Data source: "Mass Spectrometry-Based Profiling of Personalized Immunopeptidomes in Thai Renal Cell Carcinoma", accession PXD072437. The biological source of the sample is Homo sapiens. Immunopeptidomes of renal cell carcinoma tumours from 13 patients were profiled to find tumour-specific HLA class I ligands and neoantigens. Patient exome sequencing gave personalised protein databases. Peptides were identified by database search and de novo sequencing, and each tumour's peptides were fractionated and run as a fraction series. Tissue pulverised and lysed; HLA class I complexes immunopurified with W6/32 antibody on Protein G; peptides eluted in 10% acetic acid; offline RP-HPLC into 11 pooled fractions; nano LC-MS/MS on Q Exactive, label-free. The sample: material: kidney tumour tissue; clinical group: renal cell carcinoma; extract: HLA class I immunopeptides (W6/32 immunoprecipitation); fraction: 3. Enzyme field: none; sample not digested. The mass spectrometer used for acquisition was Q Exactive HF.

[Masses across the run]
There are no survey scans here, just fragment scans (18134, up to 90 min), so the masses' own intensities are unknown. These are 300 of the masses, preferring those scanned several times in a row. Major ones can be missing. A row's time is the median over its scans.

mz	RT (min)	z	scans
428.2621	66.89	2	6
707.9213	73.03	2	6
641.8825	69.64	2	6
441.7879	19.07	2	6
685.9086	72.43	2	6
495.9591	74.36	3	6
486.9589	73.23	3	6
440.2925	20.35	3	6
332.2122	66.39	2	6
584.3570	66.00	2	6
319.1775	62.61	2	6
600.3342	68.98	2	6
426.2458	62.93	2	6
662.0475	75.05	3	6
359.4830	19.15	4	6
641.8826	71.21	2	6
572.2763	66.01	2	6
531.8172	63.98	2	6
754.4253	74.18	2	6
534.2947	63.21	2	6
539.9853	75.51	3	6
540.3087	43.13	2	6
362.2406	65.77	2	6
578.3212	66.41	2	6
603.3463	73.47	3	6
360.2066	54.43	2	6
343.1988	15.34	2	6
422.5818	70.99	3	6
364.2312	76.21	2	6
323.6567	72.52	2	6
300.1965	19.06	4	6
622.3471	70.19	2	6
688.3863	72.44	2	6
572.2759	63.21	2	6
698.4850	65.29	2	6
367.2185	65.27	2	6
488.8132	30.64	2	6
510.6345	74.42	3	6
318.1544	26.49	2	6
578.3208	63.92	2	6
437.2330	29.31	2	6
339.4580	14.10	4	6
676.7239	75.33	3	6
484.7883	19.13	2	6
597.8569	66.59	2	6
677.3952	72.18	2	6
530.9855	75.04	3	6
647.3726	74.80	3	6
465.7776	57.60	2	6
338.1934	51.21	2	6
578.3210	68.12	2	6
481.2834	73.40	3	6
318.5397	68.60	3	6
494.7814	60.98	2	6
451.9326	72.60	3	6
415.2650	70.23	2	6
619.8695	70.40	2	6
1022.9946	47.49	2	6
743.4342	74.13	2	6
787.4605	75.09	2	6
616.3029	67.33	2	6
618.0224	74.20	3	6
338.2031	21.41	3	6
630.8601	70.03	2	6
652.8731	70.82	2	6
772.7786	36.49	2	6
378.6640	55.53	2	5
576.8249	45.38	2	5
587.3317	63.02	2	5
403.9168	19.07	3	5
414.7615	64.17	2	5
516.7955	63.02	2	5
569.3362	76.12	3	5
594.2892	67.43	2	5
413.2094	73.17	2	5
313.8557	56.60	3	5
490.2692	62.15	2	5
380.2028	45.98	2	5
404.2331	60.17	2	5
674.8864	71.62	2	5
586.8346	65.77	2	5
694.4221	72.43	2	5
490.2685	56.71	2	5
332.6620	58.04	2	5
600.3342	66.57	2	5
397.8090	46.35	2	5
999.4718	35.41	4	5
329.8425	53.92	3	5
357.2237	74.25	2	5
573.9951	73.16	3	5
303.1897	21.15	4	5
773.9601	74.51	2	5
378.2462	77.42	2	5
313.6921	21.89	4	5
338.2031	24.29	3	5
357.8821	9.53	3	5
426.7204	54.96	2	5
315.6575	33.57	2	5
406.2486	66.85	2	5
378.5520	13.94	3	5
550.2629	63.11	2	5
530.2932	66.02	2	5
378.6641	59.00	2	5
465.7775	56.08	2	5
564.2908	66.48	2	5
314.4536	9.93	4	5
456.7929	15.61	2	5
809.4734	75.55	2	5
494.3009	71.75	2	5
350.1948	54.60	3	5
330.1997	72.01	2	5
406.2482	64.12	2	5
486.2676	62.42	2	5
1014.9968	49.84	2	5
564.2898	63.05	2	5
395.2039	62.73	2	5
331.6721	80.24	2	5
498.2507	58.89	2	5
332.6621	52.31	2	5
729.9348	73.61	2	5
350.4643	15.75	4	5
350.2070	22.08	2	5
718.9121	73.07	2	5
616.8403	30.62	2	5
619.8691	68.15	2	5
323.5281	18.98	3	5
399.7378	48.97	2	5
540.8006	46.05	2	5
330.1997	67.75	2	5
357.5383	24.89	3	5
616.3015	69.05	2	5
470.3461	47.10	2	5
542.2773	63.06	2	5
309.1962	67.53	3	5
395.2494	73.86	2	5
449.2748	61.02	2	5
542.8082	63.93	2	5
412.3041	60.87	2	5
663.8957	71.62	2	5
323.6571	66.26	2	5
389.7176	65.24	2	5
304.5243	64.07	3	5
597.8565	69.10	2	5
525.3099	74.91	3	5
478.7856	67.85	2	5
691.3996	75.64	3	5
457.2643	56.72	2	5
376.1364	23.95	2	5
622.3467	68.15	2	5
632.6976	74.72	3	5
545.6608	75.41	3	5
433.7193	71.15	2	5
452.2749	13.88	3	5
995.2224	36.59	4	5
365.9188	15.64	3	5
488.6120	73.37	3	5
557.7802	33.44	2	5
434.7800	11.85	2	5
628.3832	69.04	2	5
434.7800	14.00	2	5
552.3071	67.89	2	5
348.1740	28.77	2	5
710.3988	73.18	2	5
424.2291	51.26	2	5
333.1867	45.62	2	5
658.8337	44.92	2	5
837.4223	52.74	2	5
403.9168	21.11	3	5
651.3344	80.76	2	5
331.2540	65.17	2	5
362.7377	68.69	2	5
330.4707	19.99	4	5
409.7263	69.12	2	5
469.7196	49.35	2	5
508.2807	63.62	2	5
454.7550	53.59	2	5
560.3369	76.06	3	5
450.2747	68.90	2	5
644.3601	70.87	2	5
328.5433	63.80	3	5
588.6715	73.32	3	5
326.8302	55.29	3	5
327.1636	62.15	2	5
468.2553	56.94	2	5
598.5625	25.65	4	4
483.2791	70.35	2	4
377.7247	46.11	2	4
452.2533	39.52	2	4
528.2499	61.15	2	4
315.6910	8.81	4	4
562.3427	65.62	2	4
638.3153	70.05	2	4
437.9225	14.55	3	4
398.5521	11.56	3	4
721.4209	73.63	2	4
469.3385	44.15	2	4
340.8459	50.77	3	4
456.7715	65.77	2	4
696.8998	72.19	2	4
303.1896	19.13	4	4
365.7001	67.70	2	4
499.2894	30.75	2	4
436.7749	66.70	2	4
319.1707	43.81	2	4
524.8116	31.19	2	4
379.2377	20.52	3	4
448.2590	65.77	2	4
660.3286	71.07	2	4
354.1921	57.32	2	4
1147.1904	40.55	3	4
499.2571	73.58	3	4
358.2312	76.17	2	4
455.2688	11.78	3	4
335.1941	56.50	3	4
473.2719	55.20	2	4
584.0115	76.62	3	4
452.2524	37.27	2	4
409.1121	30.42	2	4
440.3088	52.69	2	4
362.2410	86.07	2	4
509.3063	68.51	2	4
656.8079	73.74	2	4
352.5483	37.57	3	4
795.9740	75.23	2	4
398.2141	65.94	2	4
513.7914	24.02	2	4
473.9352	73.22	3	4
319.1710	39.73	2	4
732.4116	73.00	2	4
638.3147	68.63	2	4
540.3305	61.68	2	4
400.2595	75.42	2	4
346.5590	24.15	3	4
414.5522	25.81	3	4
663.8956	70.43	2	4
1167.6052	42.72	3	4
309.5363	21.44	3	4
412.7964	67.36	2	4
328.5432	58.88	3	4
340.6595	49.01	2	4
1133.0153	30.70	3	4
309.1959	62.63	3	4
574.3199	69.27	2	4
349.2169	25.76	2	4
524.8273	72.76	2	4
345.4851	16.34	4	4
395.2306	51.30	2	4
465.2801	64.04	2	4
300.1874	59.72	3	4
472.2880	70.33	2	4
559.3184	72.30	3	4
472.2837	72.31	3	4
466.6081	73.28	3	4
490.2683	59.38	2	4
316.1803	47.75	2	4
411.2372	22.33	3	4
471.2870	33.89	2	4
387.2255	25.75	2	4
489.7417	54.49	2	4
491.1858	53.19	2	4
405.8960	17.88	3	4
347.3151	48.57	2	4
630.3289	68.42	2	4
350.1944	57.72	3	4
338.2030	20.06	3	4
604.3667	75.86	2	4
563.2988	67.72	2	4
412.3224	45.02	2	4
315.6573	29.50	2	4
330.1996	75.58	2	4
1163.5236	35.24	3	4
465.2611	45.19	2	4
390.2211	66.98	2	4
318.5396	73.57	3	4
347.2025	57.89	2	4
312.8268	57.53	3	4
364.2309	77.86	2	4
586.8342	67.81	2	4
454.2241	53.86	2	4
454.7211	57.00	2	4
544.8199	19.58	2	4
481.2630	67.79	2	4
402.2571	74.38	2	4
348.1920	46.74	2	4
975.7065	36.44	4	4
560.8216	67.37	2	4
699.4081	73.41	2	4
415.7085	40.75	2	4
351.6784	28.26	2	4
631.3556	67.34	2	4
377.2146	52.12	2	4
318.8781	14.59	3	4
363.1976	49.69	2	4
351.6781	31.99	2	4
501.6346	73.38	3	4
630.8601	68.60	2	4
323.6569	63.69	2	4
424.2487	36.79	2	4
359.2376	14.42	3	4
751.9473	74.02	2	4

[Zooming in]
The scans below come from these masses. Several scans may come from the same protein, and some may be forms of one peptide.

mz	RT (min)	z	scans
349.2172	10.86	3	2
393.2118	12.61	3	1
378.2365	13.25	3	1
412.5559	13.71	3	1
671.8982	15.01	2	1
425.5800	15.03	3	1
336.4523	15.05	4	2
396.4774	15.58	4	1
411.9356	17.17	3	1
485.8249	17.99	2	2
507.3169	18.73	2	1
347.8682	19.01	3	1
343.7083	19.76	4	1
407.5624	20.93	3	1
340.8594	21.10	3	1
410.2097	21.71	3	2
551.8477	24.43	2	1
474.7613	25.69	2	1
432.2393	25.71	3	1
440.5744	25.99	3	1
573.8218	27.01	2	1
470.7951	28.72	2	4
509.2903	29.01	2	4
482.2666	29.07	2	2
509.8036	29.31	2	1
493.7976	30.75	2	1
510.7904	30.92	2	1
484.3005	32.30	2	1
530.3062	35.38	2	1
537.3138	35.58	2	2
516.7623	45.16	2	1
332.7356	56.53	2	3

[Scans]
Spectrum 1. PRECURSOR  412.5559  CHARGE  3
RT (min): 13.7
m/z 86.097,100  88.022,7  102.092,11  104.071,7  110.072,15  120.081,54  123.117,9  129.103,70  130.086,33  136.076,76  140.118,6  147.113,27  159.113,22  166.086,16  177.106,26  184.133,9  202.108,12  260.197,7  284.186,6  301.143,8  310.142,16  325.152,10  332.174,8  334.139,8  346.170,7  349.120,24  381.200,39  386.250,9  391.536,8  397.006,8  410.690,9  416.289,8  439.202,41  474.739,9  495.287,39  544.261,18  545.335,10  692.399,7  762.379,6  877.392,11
Fragment matches:
y1 +K 147.113
y2 +L 260.197
y4 +GV 416.289
y5 +E 545.335
y6 +F 692.399
b3 +RSH 381.200
b4 +Y 544.261
b5++ +F 346.170
b6++ +E 410.690
b7 +G 877.392
b7++ 439.202
y1-H2O 129.103
y1-NH3 130.086
int FEG 334.139
imm. L/I 86.097
imm. H 110.072
imm. F 120.081
imm. Y 136.076
What it could be:
#1 RSHYFEGVLK 99%
Source protein: 5'-AMP-activated protein kinase subunit gamma-1 (PRKAG1, P54619)

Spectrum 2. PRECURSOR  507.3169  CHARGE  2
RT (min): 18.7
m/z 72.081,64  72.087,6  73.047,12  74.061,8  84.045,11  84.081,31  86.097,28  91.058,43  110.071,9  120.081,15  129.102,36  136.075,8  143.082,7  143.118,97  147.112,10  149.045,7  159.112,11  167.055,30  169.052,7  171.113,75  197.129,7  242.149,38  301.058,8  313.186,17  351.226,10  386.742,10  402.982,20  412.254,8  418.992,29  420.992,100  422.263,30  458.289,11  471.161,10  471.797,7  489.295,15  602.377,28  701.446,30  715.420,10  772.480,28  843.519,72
Fragment matches:
y1 +K 147.112
y3 +WR 489.295
y4 +L 602.377
y5 +V 701.446
y5++ 351.226
y6 +A 772.480
y6++ 386.742
y7 +A 843.519
y7++ 422.263
y8++ +V 471.797
b2 +AV 171.113
b3 +A 242.149
b4 +A 313.186
b5 +V 412.254
y1-H2O 129.102
a2 143.118
int AA 143.082
imm. V 72.081
imm. K-NH3 84.081
imm. L/I 86.097
What it could be:
#1 AVAAVLWRK 99%
Source protein: HLA class I histocompatibility antigen, alpha chain G (HLA-G, P17693)

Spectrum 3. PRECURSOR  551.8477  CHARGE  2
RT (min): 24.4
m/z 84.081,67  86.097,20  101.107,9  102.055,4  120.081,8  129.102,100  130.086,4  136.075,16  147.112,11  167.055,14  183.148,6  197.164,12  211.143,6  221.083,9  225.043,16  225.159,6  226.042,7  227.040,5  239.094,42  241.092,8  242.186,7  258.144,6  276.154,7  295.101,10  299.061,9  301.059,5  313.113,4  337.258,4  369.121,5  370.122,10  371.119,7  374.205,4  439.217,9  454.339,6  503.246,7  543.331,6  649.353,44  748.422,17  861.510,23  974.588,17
Fragment matches:
y1 +K 147.112
y2 +E 276.154
y3 +Y 439.217
y5 +PI 649.353
y6 +V 748.422
y7 +I 861.510
y8 +L 974.588
b2 +KL 242.186
b4 +IV 454.339
y1-H2O 129.102
y1-NH3 130.086
y2-H2O 258.144
b2-NH3 225.159
b3-H2O 337.258
a1 101.107
p-NH3++ 543.331
int PIY 374.205
int PIYE 503.246
imm. K-NH3 84.081
imm. L/I 86.097
imm. E 102.055
imm. Y 136.075
What it could be:
#1 KLIVPIYEK 99%
Source protein: Dedicator of cytokinesis protein 11 (DOCK11, Q5JSL3)

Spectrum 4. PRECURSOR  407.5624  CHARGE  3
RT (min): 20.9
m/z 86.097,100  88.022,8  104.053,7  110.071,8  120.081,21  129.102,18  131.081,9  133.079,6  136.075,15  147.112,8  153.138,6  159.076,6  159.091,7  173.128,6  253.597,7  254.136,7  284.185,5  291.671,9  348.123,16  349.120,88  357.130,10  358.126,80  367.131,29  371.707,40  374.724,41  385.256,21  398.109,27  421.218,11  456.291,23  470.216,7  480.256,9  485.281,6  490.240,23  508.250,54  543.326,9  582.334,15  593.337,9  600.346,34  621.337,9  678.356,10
Fragment matches:
y3 +LRP 385.256
y4 +A 456.291
y5 +S 543.326
y6 +G 600.346
b3 +RTY 421.218
b4 +S 508.250
b5 +L 621.337
b6 +G 678.356
y6-H2O 582.334
y6-H2O++ 291.671
b4-H2O 490.240
a4 480.256
a5 593.337
int SA-CO 131.081
int SA 159.076
imm. L/I 86.097
imm. Y 136.075
What it could be:
#1 RTYSLGSALRP 99%
Source protein: Vimentin (VIM, P08670)

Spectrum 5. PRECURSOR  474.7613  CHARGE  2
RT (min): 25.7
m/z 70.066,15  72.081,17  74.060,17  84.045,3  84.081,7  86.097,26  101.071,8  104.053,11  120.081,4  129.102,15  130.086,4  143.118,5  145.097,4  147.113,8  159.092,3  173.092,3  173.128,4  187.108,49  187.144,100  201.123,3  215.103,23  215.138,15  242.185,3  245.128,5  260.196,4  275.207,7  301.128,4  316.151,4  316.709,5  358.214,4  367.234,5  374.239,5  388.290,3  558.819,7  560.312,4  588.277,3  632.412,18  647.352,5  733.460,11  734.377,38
Fragment matches:
y1 +K 147.113
y2 +L 260.196
y3 +N 374.239
y4 +W 560.312
y5 +S 647.352
y6 +S 734.377
b2 +TL 215.138
y1-H2O 129.102
y1-NH3 130.086
y2-H2O 242.185
a1 74.060
a2 187.144
int LS-CO 173.128
int LS 201.123
int WN 301.128
imm. K-NH3 84.081
imm. L/I 86.097
imm. W 159.092
What it could be:
#1 TLSSWNLK 99%
Source protein: Putative inactive carbonic anhydrase 5B-like protein (CA5BP1, Q8WTZ4)

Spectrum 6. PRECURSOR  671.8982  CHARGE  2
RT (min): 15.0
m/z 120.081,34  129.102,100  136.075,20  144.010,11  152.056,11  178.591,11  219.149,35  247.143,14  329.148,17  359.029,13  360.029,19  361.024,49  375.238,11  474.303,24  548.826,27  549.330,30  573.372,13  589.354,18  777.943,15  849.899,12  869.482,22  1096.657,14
Fragment matches:
y2 +YF 329.148
y7 869.482
y9 +KV 1096.657
y9++ 548.826
b2 +FV 247.143
b3 +K 375.238
b4 +V 474.303
b5 +V 573.372
b10++ 589.354
a2 219.149
imm. F 120.081
imm. Y 136.075
y9++ M+1 549.330
What it could be:
#1 FVKVVKNKAYF 99%
Source protein: Large ribosomal subunit protein uL18 (RPL5, P46777)

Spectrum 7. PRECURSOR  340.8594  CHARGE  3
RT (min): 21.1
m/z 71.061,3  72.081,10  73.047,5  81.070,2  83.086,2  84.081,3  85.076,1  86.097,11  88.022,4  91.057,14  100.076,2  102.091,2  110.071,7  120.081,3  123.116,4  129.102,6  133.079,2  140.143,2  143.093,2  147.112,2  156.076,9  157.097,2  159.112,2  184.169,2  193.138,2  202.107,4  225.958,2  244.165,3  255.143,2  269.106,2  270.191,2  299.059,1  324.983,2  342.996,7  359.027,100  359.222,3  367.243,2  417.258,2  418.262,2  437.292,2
Fragment matches:
y1 +H 156.076
y2 +V 255.143
y6++ 359.222
imm. V 72.081
imm. L/I 86.097
imm. H 110.071
What it could be:
#1 ATMHILVVH 85%
#2 something unlisted 15%
Source protein: Integrator complex subunit 1 (INTS1, Q8N201)

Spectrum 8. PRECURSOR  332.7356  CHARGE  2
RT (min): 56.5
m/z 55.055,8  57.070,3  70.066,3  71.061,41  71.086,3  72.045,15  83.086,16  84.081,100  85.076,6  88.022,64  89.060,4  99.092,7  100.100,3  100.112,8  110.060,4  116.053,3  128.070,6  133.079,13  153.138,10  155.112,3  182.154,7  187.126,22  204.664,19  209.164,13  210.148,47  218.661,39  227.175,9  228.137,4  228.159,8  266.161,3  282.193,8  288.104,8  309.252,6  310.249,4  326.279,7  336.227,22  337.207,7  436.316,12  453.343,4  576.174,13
Fragment matches: no assignments
What it could be: unidentified

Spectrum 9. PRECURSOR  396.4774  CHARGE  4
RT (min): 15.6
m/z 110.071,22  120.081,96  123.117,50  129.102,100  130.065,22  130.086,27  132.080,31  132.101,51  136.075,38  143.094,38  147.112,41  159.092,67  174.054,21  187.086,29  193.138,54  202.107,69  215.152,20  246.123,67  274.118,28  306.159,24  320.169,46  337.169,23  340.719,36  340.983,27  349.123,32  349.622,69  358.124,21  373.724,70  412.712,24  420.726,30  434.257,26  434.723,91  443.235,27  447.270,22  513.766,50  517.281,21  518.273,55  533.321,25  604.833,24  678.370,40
Fragment matches:
y1 +K 147.112
y3 +MR 434.257
y4 +V 533.321
y9++ 604.833
y10++ +F 678.370
y1-H2O 129.102
y1-NH3 130.086
b8-NH3++ 517.281
imm. F 120.081
imm. Y 136.075
What it could be:
#1 KVFNRYLEVMRK 90%
Source protein: Serine/threonine-protein phosphatase 2A activator (PTPA, Q15257)

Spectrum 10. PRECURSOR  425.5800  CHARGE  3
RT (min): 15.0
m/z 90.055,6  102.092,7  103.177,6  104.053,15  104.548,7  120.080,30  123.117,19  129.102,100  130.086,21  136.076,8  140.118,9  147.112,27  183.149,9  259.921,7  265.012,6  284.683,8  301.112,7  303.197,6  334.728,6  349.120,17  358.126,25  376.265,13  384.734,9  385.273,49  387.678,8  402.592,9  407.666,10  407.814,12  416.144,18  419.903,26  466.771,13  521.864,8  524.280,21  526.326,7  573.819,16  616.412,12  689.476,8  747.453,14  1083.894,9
Fragment matches:
y1 +K 147.112
y5 616.412
y6 +M 747.453
y8++ +NA 466.771
y9++ +D 524.280
y10++ +V 573.819
y1-H2O 129.102
y1-NH3 130.086
p-NH3+++ 419.903
int DNA 301.112
imm. M 104.053
What it could be:
#1 KVDNAMSRLLK 99%
Source protein: Retinoblastoma-associated protein (RB1, P06400)

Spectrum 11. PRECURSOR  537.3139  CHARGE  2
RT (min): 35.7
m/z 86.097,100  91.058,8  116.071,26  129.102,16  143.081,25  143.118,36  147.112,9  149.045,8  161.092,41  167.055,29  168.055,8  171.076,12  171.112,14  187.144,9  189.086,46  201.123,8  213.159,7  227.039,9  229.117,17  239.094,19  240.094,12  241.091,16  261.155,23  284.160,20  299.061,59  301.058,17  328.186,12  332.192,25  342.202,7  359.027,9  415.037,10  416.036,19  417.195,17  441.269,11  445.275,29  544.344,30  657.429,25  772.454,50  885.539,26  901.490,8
Fragment matches:
y1 +K 147.112
y2 +N 261.155
y3 +A 332.192
y4 +L 445.275
y5 +V 544.344
y6 +I 657.429
y7 +D 772.454
y8 +L 885.539
b2 +ST 189.086
b4 +LD 417.195
y1-H2O 129.102
b2-H2O 171.076
b3-H2O 284.160
a2 161.092
int LD-CO 201.123
int IV 213.159
int LD 229.117
int DIV 328.186
int LDI 342.202
int LDIV 441.269
imm. L/I 86.097
What it could be:
#1 STLDIVLANK 99%
Source protein: Ribonucleoside-diphosphate reductase large subunit (RRM1, P23921)

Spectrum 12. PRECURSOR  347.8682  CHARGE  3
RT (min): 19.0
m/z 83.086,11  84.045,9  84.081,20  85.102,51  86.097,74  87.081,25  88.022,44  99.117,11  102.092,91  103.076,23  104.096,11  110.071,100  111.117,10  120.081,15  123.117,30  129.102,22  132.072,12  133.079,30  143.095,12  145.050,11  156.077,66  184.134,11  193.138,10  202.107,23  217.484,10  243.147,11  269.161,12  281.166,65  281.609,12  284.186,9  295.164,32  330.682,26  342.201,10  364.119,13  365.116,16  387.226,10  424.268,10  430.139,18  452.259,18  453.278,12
Fragment matches:
y1 +H 156.077
y2 +L 269.161
y4 +AL 453.278
b4 452.259
b5++ +H 295.164
b6++ +A 330.682
b7++ +L 387.226
a1 84.045
a4 424.268
imm. L/I 86.097
imm. H 110.071
What it could be:
#1 [Gln->pyro-Glu]-QRLAHALLH 85%
#2 something unlisted 15%
Source protein: Rab3 GTPase-activating protein non-catalytic subunit (RAB3GAP2, Q9H2M9)

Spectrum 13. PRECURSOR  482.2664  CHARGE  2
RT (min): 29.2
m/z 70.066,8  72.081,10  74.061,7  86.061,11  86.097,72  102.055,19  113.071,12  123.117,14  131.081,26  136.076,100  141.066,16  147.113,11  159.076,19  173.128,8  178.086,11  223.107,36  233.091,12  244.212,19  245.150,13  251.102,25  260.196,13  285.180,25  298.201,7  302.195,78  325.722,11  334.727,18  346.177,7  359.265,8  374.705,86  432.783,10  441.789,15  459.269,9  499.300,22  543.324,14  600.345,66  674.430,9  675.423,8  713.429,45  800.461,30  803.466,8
Against scan 4, this peptide measures about 257.15 Da lighter. Recurring here: scan 4's y5 and y6. Moved by the same mass: scan 4's b4 to 251.102 (b2 here).
Fragment matches:
y5 543.324
y6 +G 600.345
y7 +L 713.429
y8 +S 800.461
b2 +YS 251.102
b2-H2O 233.091
b3-H2O 346.177
a2 223.107
int SA-CO 131.081
int SA-H2O 141.066
int SA 159.076
imm. P 70.066
imm. L/I 86.097
imm. Y 136.076
What it could be:
#1 YSLGSALRP 99%
Source protein: Vimentin (VIM, P08670)

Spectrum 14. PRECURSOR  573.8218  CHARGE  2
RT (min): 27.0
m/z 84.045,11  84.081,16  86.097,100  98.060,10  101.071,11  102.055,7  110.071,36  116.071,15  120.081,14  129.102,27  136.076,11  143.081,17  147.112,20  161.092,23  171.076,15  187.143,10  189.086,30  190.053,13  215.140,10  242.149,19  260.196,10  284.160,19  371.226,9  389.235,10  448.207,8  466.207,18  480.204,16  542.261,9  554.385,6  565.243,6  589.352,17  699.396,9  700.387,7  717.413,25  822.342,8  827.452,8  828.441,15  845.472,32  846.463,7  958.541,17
Fragment matches:
y1 +K 147.112
y2 +L 260.196
y3 +E 389.235
y5 +SL 589.352
y6 +Q 717.413
y7 +Q 845.472
b2 +ST 189.086
y1-H2O 129.102
y3-H2O 371.226
y6-H2O 699.396
y6-NH3 700.387
y7-H2O 827.452
y7-NH3 828.441
b2-H2O 171.076
b3-H2O 284.160
a2 161.092
int TL-CO 187.143
int TL 215.140
int LQ 242.149
imm. E-H2O 84.045
imm. K-NH3 84.081
imm. L/I 86.097
imm. Q 101.071
imm. E 102.055
What it could be:
#1 STLQQSLELK 99%
Source protein: Gamma-tubulin complex component 2 (TUBGCP2, Q9BSJ2)

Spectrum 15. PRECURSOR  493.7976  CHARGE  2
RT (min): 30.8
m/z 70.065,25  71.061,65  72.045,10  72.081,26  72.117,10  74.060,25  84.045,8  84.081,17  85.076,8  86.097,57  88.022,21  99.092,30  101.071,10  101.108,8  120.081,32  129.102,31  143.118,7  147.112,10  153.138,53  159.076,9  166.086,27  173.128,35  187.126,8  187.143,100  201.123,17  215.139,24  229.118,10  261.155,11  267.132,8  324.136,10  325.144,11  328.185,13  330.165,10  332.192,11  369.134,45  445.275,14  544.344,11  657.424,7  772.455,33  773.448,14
Relative to scan 11, this peptide measures about 87.03 Da lighter. The peaks in common include scan 11's y1, y2, y3, y4, y5, y6 and y7. Shifted by that mass: scan 11's b4 to 330.165 (b3 here).
Fragment matches:
y1 +K 147.112
y2 +N 261.155
y3 +A 332.192
y4 +L 445.275
y5 +V 544.344
y6 +I 657.424
y7 +D 772.455
b2 +TL 215.139
b3 +D 330.165
y1-H2O 129.102
a1 74.060
a2 187.143
int DIV 328.185
imm. V 72.081
imm. K-NH3 84.081
imm. L/I 86.097
imm. K 101.108
What it could be:
#1 TLDIVLANK 99%
Source protein: Ribonucleoside-diphosphate reductase large subunit (RRM1, P23921)

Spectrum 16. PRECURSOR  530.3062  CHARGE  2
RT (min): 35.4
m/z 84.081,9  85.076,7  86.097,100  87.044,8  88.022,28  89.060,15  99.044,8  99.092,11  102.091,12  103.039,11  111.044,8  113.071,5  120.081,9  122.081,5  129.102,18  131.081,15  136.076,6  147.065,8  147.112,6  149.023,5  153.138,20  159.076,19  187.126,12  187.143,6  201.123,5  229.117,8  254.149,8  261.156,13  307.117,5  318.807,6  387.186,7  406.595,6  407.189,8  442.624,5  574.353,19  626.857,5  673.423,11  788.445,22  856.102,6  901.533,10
Fragment matches:
y1 +K 147.112
y2 +N 261.156
y5 +SLL 574.353
y6 +V 673.423
y7 +D 788.445
y8 +L 901.533
b2 +GT 159.076
b4 +LD 387.186
y1-H2O 129.102
b3-H2O 254.149
a2 131.081
int SL 201.123
int LD 229.117
imm. K-NH3 84.081
imm. L/I 86.097
What it could be:
#1 GTLDVSLLNK 99%
Source protein: Heat shock 70 kDa protein 13 (HSPA13, P48723)

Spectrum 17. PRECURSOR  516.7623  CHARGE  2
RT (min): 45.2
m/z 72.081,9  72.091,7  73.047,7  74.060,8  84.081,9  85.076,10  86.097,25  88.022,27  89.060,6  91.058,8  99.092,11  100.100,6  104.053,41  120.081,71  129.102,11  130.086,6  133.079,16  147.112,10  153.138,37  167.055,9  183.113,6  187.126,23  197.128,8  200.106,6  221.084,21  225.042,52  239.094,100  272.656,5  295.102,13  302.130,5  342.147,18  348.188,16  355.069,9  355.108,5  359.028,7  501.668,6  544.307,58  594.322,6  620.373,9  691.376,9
Fragment matches:
y1 +K 147.112
y3 +NS 348.188
y5 +PV 544.307
y5++ 272.656
y6 +F 691.376
b3 +[Gln->pyro-Glu]-QVM 342.147
y1-H2O 129.102
y1-NH3 130.086
a2 183.113
imm. V 72.081
imm. K-NH3 84.081
imm. M 104.053
imm. F 120.081
What it could be:
#1 [Gln->pyro-Glu]-QVMFPVNSK 98%
Source protein: Zinc finger BED domain-containing protein 4 (ZBED4, O75132)

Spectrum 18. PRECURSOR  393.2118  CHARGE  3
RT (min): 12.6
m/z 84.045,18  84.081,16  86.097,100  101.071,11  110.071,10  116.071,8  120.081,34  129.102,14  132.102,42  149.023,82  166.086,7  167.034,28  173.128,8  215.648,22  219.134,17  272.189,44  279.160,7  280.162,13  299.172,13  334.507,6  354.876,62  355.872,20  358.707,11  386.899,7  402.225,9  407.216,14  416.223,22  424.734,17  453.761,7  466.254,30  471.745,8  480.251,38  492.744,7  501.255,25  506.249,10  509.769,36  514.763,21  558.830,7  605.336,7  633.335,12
Fragment matches:
y1 +L 132.102
y2 +S 219.134
b4++ 299.172
b6++ +FS 416.223
b7++ +Q 480.251
b6-H2O++ 407.216
b8-H2O++ 514.763
imm. Q-NH3 84.045
imm. L/I 86.097
imm. Q 101.071
imm. H 110.071
imm. F 120.081
What it could be:
#1 RRFHFSQSL 95%
Source protein: FAS-associated factor 2 (FAF2, Q96CS3)

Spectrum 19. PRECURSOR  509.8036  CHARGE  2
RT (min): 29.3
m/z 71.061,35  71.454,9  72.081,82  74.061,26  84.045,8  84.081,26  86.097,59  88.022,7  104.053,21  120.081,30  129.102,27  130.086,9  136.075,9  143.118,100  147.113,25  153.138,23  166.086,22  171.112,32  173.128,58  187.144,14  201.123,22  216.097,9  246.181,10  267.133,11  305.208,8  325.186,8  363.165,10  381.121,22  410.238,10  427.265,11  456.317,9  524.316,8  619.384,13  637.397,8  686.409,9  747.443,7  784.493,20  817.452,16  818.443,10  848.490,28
Fragment matches:
y1 +K 147.113
y2 +V 246.181
y5 +M[Oxidation]IL 619.384
y6 +Q 747.443
y7 +T 848.490
b2 +AV 171.112
y1-H2O 129.102
y1-NH3 130.086
y7-CH4SO 784.493
a2 143.118
int VT-CO 173.128
int VT 201.123
imm. V 72.081
imm. T 74.061
imm. Q-NH3 84.045
imm. K-NH3 84.081
imm. L/I 86.097
imm. M 104.053
What it could be:
#1 AVTQM[Oxidation]ILVK 99%
Source protein: CD109 antigen (CD109, Q6YHK3)

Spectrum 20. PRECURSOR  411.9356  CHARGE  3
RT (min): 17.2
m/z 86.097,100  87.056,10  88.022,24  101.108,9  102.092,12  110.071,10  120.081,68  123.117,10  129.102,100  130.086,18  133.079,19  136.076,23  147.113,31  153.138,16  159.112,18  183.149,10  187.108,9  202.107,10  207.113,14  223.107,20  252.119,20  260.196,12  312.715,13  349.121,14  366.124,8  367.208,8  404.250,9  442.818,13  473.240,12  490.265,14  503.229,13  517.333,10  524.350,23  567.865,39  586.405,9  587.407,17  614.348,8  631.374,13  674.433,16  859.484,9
Fragment matches:
y1 +K 147.113
y2 +L 260.196
y8++ 442.818
y9++ +Y 524.350
y10++ +S 567.865
b2 +VS 187.108
y1-H2O 129.102
y1-NH3 130.086
a2 159.112
imm. L/I 86.097
imm. K 101.108
imm. Y 136.076
What it could be:
#1 VSYGKVKLVLK 99%
Source protein: General transcription and DNA repair factor IIH helicase/translocase subunit XPB (ERCC3, P19447)

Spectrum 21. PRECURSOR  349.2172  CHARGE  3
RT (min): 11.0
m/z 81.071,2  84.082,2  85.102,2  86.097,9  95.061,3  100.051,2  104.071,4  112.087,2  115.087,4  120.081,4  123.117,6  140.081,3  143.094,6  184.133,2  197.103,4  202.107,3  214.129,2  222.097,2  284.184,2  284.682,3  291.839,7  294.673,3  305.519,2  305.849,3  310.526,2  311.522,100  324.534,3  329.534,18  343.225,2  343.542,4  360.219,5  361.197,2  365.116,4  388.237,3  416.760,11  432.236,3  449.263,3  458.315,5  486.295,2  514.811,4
Fragment matches:
y4 458.315
y6++ +AR 343.225
y7++ +F 416.760
b2 +GR 214.129
b3 +F 361.197
b4 +A 432.236
b5++ +R 294.673
y8-NH3++ 486.295
b2-NH3 197.103
b8-NH3++ 449.263
p-NH3+++ 343.542
imm. L/I 86.097
imm. R-NH3 112.087
imm. F 120.081
What it could be:
#1 GRFARGLRL 95%
Source protein: Phospholipase D1 (PLD1, Q13393)

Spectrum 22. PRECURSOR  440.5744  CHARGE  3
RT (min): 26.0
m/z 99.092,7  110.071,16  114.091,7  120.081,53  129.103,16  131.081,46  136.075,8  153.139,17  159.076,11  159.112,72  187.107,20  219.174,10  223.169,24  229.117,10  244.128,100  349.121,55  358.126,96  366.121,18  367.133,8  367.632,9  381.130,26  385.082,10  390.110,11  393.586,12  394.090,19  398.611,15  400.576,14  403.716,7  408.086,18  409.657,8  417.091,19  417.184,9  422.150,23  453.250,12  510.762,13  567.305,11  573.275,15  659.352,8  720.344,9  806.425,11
Fragment matches:
y2++ +NK 131.081
y5 +NQR 659.352
y6 +F 806.425
y6++ 403.716
y7++ +V 453.250
y8++ +D 510.762
y9++ +I 567.305
b2 +SV 187.107
y1-H2O 129.103
y2-NH3 244.128
a2 159.112
int ID 229.117
imm. F 120.081
What it could be:
#1 SVIDVFNQRNK 99%
Source protein: Cytoplasmic dynein 2 heavy chain 1 (DYNC2H1, Q8NCM8)

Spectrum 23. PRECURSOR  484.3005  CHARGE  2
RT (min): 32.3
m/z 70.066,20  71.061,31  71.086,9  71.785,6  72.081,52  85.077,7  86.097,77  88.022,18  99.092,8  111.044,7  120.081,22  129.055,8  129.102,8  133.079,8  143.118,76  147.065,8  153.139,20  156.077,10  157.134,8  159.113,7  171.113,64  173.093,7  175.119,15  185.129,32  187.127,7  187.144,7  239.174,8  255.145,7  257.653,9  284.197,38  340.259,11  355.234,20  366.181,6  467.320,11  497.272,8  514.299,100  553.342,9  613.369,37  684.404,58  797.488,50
Fragment matches:
y1 +R 175.119
y4 +PLE 514.299
y4++ 257.653
y5 +V 613.369
y6 +A 684.404
y7 +L 797.488
b2 +AV 171.113
b3 +L 284.197
b4 +A 355.234
y4-NH3 497.272
a2 143.118
int LA-CO 157.134
int LA 185.129
imm. P 70.066
imm. V 72.081
imm. L/I 86.097
What it could be:
#1 AVLAVPLER 99%
Source protein: Nucleobindin-1 (NUCB1, Q02818)

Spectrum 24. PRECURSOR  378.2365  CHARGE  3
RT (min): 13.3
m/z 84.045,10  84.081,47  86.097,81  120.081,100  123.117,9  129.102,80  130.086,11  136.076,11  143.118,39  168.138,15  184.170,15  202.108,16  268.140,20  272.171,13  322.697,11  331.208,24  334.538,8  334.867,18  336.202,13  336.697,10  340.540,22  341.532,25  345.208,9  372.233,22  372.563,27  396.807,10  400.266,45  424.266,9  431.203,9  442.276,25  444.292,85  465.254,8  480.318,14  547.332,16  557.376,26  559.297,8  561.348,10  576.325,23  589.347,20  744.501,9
Fragment matches:
y4 444.292
y5 +L 557.376
b4 576.325
b5++ +L 345.208
b2-NH3 268.140
b3-NH3 431.203
b4-NH3 559.297
b5-H2O++ 336.202
b5-NH3++ 336.697
p-H2O+++ 372.233
p-NH3+++ 372.563
int RYKL 561.348
imm. Q-NH3 84.045
imm. K-NH3 84.081
imm. L/I 86.097
imm. Y 136.076
What it could be:
#1 QRYKLGVRL 90%
Source protein: Retinoblastoma-associated protein (RB1, P06400)

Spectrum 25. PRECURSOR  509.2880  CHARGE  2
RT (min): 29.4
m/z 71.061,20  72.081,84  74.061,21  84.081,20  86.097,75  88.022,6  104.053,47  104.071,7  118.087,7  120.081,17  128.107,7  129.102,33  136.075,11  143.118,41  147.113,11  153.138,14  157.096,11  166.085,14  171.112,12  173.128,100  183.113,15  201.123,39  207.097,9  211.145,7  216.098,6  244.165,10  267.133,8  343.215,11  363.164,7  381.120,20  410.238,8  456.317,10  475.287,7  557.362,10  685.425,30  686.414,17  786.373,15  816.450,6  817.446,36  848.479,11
Fragment matches:
y1 +K 147.113
y4 +PVL 456.317
y5 +T 557.362
y7 +ME 817.446
b2 +SI 201.123
y1-H2O 129.102
b2-H2O 183.113
a2 173.128
imm. V 72.081
imm. T 74.061
imm. K-NH3 84.081
imm. L/I 86.097
imm. M 104.053
What it could be:
#1 SIMETPVLK 98%
Source protein: Structure-specific endonuclease subunit SLX4 (SLX4, Q8IY92)

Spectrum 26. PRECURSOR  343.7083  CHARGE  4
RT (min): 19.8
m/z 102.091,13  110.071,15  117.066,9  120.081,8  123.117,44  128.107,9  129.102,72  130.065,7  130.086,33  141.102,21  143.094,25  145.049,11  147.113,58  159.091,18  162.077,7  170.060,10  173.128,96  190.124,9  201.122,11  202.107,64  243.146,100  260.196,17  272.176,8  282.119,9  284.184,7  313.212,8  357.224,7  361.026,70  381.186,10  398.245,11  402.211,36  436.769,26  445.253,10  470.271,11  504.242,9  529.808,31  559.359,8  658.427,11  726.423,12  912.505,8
Fragment matches:
y1 +K 147.113
y7++ 436.769
y8++ +W 529.808
b2 +SI 201.122
y1-H2O 129.102
y1-NH3 130.086
a2 173.128
imm. W 159.091
What it could be:
#1 SIIWVDRNLKK 98%
Source protein: Low-density lipoprotein receptor-related protein 2 (LRP2, P98164)

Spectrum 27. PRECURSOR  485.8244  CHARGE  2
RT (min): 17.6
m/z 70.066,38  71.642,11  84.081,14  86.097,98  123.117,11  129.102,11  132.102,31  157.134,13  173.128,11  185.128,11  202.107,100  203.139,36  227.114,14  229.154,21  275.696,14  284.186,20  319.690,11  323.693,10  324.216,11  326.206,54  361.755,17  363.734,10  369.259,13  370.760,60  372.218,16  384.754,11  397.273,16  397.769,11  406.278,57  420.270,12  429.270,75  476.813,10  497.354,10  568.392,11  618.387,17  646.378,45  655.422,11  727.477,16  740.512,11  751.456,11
Fragment matches:
y1 +I 132.102
y2 +A 203.139
b3 +RVI 369.259
b4 +K 497.354
b5 +A 568.392
b6 +S 655.422
b7++ +I 384.754
b8++ +A 420.270
y2-H2O 185.128
b5-H2O++ 275.696
p-H2O++ 476.813
imm. K-NH3 84.081
imm. L/I 86.097
What it could be:
#1 RVIKASIAI 99%
Source protein: Zinc finger CCHC-type and RNA-binding motif-containing protein 1 (ZCRB1, Q8TBF4)

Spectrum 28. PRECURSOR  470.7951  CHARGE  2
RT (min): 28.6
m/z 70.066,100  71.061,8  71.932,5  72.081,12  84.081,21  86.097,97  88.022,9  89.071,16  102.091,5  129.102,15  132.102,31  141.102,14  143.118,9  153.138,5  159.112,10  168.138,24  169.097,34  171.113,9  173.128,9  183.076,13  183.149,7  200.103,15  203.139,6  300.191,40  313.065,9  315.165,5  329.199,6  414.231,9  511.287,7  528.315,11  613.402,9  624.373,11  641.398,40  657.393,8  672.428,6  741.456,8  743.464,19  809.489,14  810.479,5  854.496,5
Fragment matches:
y1 +I 132.102
y2 +A 203.139
y3 +P 300.191
b5 528.315
b6 +L 641.398
b8 +PA 809.489
b5-NH3 511.287
b6-NH3 624.373
a6 613.402
int PA-CO 141.102
int PA 169.097
int SNL 315.165
imm. P 70.066
imm. V 72.081
imm. K-NH3 84.081
imm. L/I 86.097
What it could be:
#1 KVVSNLPAI 98%
Source protein: U3 small nucleolar ribonucleoprotein protein MPP10 (MPHOSPH10, O00566)

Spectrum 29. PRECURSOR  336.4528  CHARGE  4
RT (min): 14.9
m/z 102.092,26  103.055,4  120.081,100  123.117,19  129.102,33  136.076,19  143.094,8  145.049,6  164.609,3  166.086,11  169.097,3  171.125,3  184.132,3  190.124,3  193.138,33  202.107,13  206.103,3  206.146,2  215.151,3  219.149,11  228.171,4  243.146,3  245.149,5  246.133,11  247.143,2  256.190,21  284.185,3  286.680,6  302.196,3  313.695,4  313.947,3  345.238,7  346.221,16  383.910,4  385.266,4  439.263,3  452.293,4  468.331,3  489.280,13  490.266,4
Fragment matches:
y1 +F 166.086
b2 +FV 247.143
a2 219.149
imm. F 120.081
imm. Y 136.076
What it could be:
#1 FVKVVKNKAYF 60%
#2 something unlisted 40%
Source protein: Large ribosomal subunit protein uL18 (RPL5, P46777), if the peptide is right

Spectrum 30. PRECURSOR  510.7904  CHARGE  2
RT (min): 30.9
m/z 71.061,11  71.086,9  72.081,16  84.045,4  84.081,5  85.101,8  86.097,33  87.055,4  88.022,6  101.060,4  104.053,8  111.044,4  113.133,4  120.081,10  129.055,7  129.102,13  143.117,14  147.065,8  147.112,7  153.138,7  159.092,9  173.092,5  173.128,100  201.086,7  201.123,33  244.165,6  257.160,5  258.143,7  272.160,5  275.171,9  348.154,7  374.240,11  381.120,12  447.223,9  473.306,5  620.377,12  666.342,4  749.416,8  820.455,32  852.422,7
Fragment matches:
y1 +K 147.112
y2 +Q 275.171
y3 +V 374.240
y4 +V 473.306
y5 +F 620.377
y6 +E 749.416
y7 +A 820.455
b2 +SL 201.123
b3 +A 272.160
y1-H2O 129.102
y2-H2O 257.160
y2-NH3 258.143
a2 173.128
a3 244.165
int AE-CO 173.092
int AE 201.086
int AEF 348.154
int AEFV 447.223
imm. V 72.081
imm. E-H2O 84.045
imm. K-NH3 84.081
imm. L/I 86.097
imm. F 120.081
What it could be:
#1 SLAEFVVQK 99%
Source protein: DnaJ homolog subfamily C member 13 (DNAJC13, O75165)

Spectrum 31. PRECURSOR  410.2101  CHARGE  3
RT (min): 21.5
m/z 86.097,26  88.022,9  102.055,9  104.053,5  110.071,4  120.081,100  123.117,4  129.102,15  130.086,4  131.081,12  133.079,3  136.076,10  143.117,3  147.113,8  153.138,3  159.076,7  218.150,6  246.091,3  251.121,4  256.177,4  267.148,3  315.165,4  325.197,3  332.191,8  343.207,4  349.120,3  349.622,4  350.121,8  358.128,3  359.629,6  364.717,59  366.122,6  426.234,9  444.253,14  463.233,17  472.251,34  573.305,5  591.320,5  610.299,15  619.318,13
Fragment matches:
y1 +K 147.113
y2 +A 218.150
y3 +N 332.191
y4 +M 463.233
y5 +F 610.299
b2 +RV 256.177
b3 +S 343.207
b4 +E 472.251
b5 +F 619.318
y1-H2O 129.102
y1-NH3 130.086
y3-NH3 315.165
b2-NH3++ 120.081
b3-H2O 325.197
a4 444.253
a5 591.320
int MN 246.091
imm. E 102.055
imm. M 104.053
What it could be:
#1 RVSEFFMNAK 99%
Source protein: Inhibitor of growth protein 3 (ING3, Q9NXR8)

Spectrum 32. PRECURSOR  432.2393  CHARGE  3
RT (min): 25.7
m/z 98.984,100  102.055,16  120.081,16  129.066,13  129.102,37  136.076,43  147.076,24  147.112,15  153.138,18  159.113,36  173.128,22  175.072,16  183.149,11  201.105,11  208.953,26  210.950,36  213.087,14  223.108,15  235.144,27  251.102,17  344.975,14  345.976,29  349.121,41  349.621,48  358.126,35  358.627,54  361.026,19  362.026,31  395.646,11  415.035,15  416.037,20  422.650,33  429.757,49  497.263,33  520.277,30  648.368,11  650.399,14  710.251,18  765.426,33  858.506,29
Fragment matches:
y1 +K 147.112
y4 +PFE 520.277
y5 +K 648.368
y7 +PL 858.506
y7++ 429.757
b2 +SS 175.072
y1-H2O 129.102
a2 147.076
imm. E 102.055
imm. F 120.081
imm. Y 136.076
What it could be:
#1 SSYVPLKPFEK 99%
Source protein: Dedicator of cytokinesis protein 11 (DOCK11, Q5JSL3)

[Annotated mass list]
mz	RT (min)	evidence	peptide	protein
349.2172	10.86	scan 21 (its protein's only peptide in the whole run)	GRFARGLRL	PLD1 (rests on one peptide)
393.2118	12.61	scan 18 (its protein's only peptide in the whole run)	RRFHFSQSL	FAF2 (rests on one peptide)
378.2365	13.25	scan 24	QRYKLGVRL	RB1
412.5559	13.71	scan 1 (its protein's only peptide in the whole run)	RSHYFEGVLK	PRKAG1 (rests on one peptide)
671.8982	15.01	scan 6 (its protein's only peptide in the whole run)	FVKVVKNKAYF	RPL5 (rests on one peptide)
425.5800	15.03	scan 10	KVDNAMSRLLK	RB1
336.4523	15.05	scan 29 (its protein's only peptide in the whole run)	FVKVVKNKAYF (uncertain)	RPL5, if the peptide is right (rests on one peptide)
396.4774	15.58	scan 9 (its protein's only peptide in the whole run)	KVFNRYLEVMRK	PTPA (rests on one peptide)
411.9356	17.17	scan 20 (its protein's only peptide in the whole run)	VSYGKVKLVLK	ERCC3 (rests on one peptide)
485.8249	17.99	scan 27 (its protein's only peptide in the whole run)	RVIKASIAI	ZCRB1 (rests on one peptide)
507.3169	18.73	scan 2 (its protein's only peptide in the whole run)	AVAAVLWRK	HLA-G (rests on one peptide)
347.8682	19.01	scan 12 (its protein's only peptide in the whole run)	[Gln->pyro-Glu]-QRLAHALLH	RAB3GAP2 (rests on one peptide)
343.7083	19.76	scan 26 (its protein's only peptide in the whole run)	SIIWVDRNLKK	LRP2 (rests on one peptide)
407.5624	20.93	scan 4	RTYSLGSALRP	VIM
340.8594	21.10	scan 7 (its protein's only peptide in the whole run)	ATMHILVVH	INTS1 (rests on one peptide)
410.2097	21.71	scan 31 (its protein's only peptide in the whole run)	RVSEFFMNAK	ING3 (rests on one peptide)
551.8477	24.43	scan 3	KLIVPIYEK	DOCK11
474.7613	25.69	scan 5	TLSSWNLK	CA5BP1
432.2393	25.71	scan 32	SSYVPLKPFEK	DOCK11
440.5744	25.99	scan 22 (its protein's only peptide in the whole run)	SVIDVFNQRNK	DYNC2H1 (rests on one peptide)
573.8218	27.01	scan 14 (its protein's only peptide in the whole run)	STLQQSLELK	TUBGCP2 (rests on one peptide)
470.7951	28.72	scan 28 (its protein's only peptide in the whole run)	KVVSNLPAI	MPHOSPH10 (rests on one peptide)
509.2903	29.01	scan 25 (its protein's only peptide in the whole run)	SIMETPVLK	SLX4 (rests on one peptide)
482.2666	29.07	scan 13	YSLGSALRP	VIM
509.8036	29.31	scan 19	AVTQM[Oxidation]ILVK	CD109
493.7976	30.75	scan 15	TLDIVLANK	RRM1
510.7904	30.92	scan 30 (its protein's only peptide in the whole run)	SLAEFVVQK	DNAJC13 (rests on one peptide)
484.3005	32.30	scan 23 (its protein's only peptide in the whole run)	AVLAVPLER	NUCB1 (rests on one peptide)
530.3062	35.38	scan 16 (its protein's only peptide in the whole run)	GTLDVSLLNK	HSPA13 (rests on one peptide)
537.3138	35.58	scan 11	STLDIVLANK	RRM1
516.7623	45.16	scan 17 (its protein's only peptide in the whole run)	[Gln->pyro-Glu]-QVMFPVNSK	ZBED4 (rests on one peptide)
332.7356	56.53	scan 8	unlabelled	-

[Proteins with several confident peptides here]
- Scans 3 and 32: 2 peptides of Dedicator of cytokinesis protein 11 (DOCK11, Q5JSL3). These scans cover residues 603-613 and 1720-1728 of its 2073 residues.
- Scans 4 and 13: 2 peptides of Vimentin (VIM, P08670). These scans cover residues 36-46 of its 466 residues.
- Scans 10 and 24: 2 peptides of Retinoblastoma-associated protein (RB1, P06400). These scans cover residues 143-153 and 444-452 of its 928 residues.
- Scans 11 and 15: 2 peptides of Ribonucleoside-diphosphate reductase large subunit (RRM1, P23921). These scans cover residues 119-128 of its 792 residues.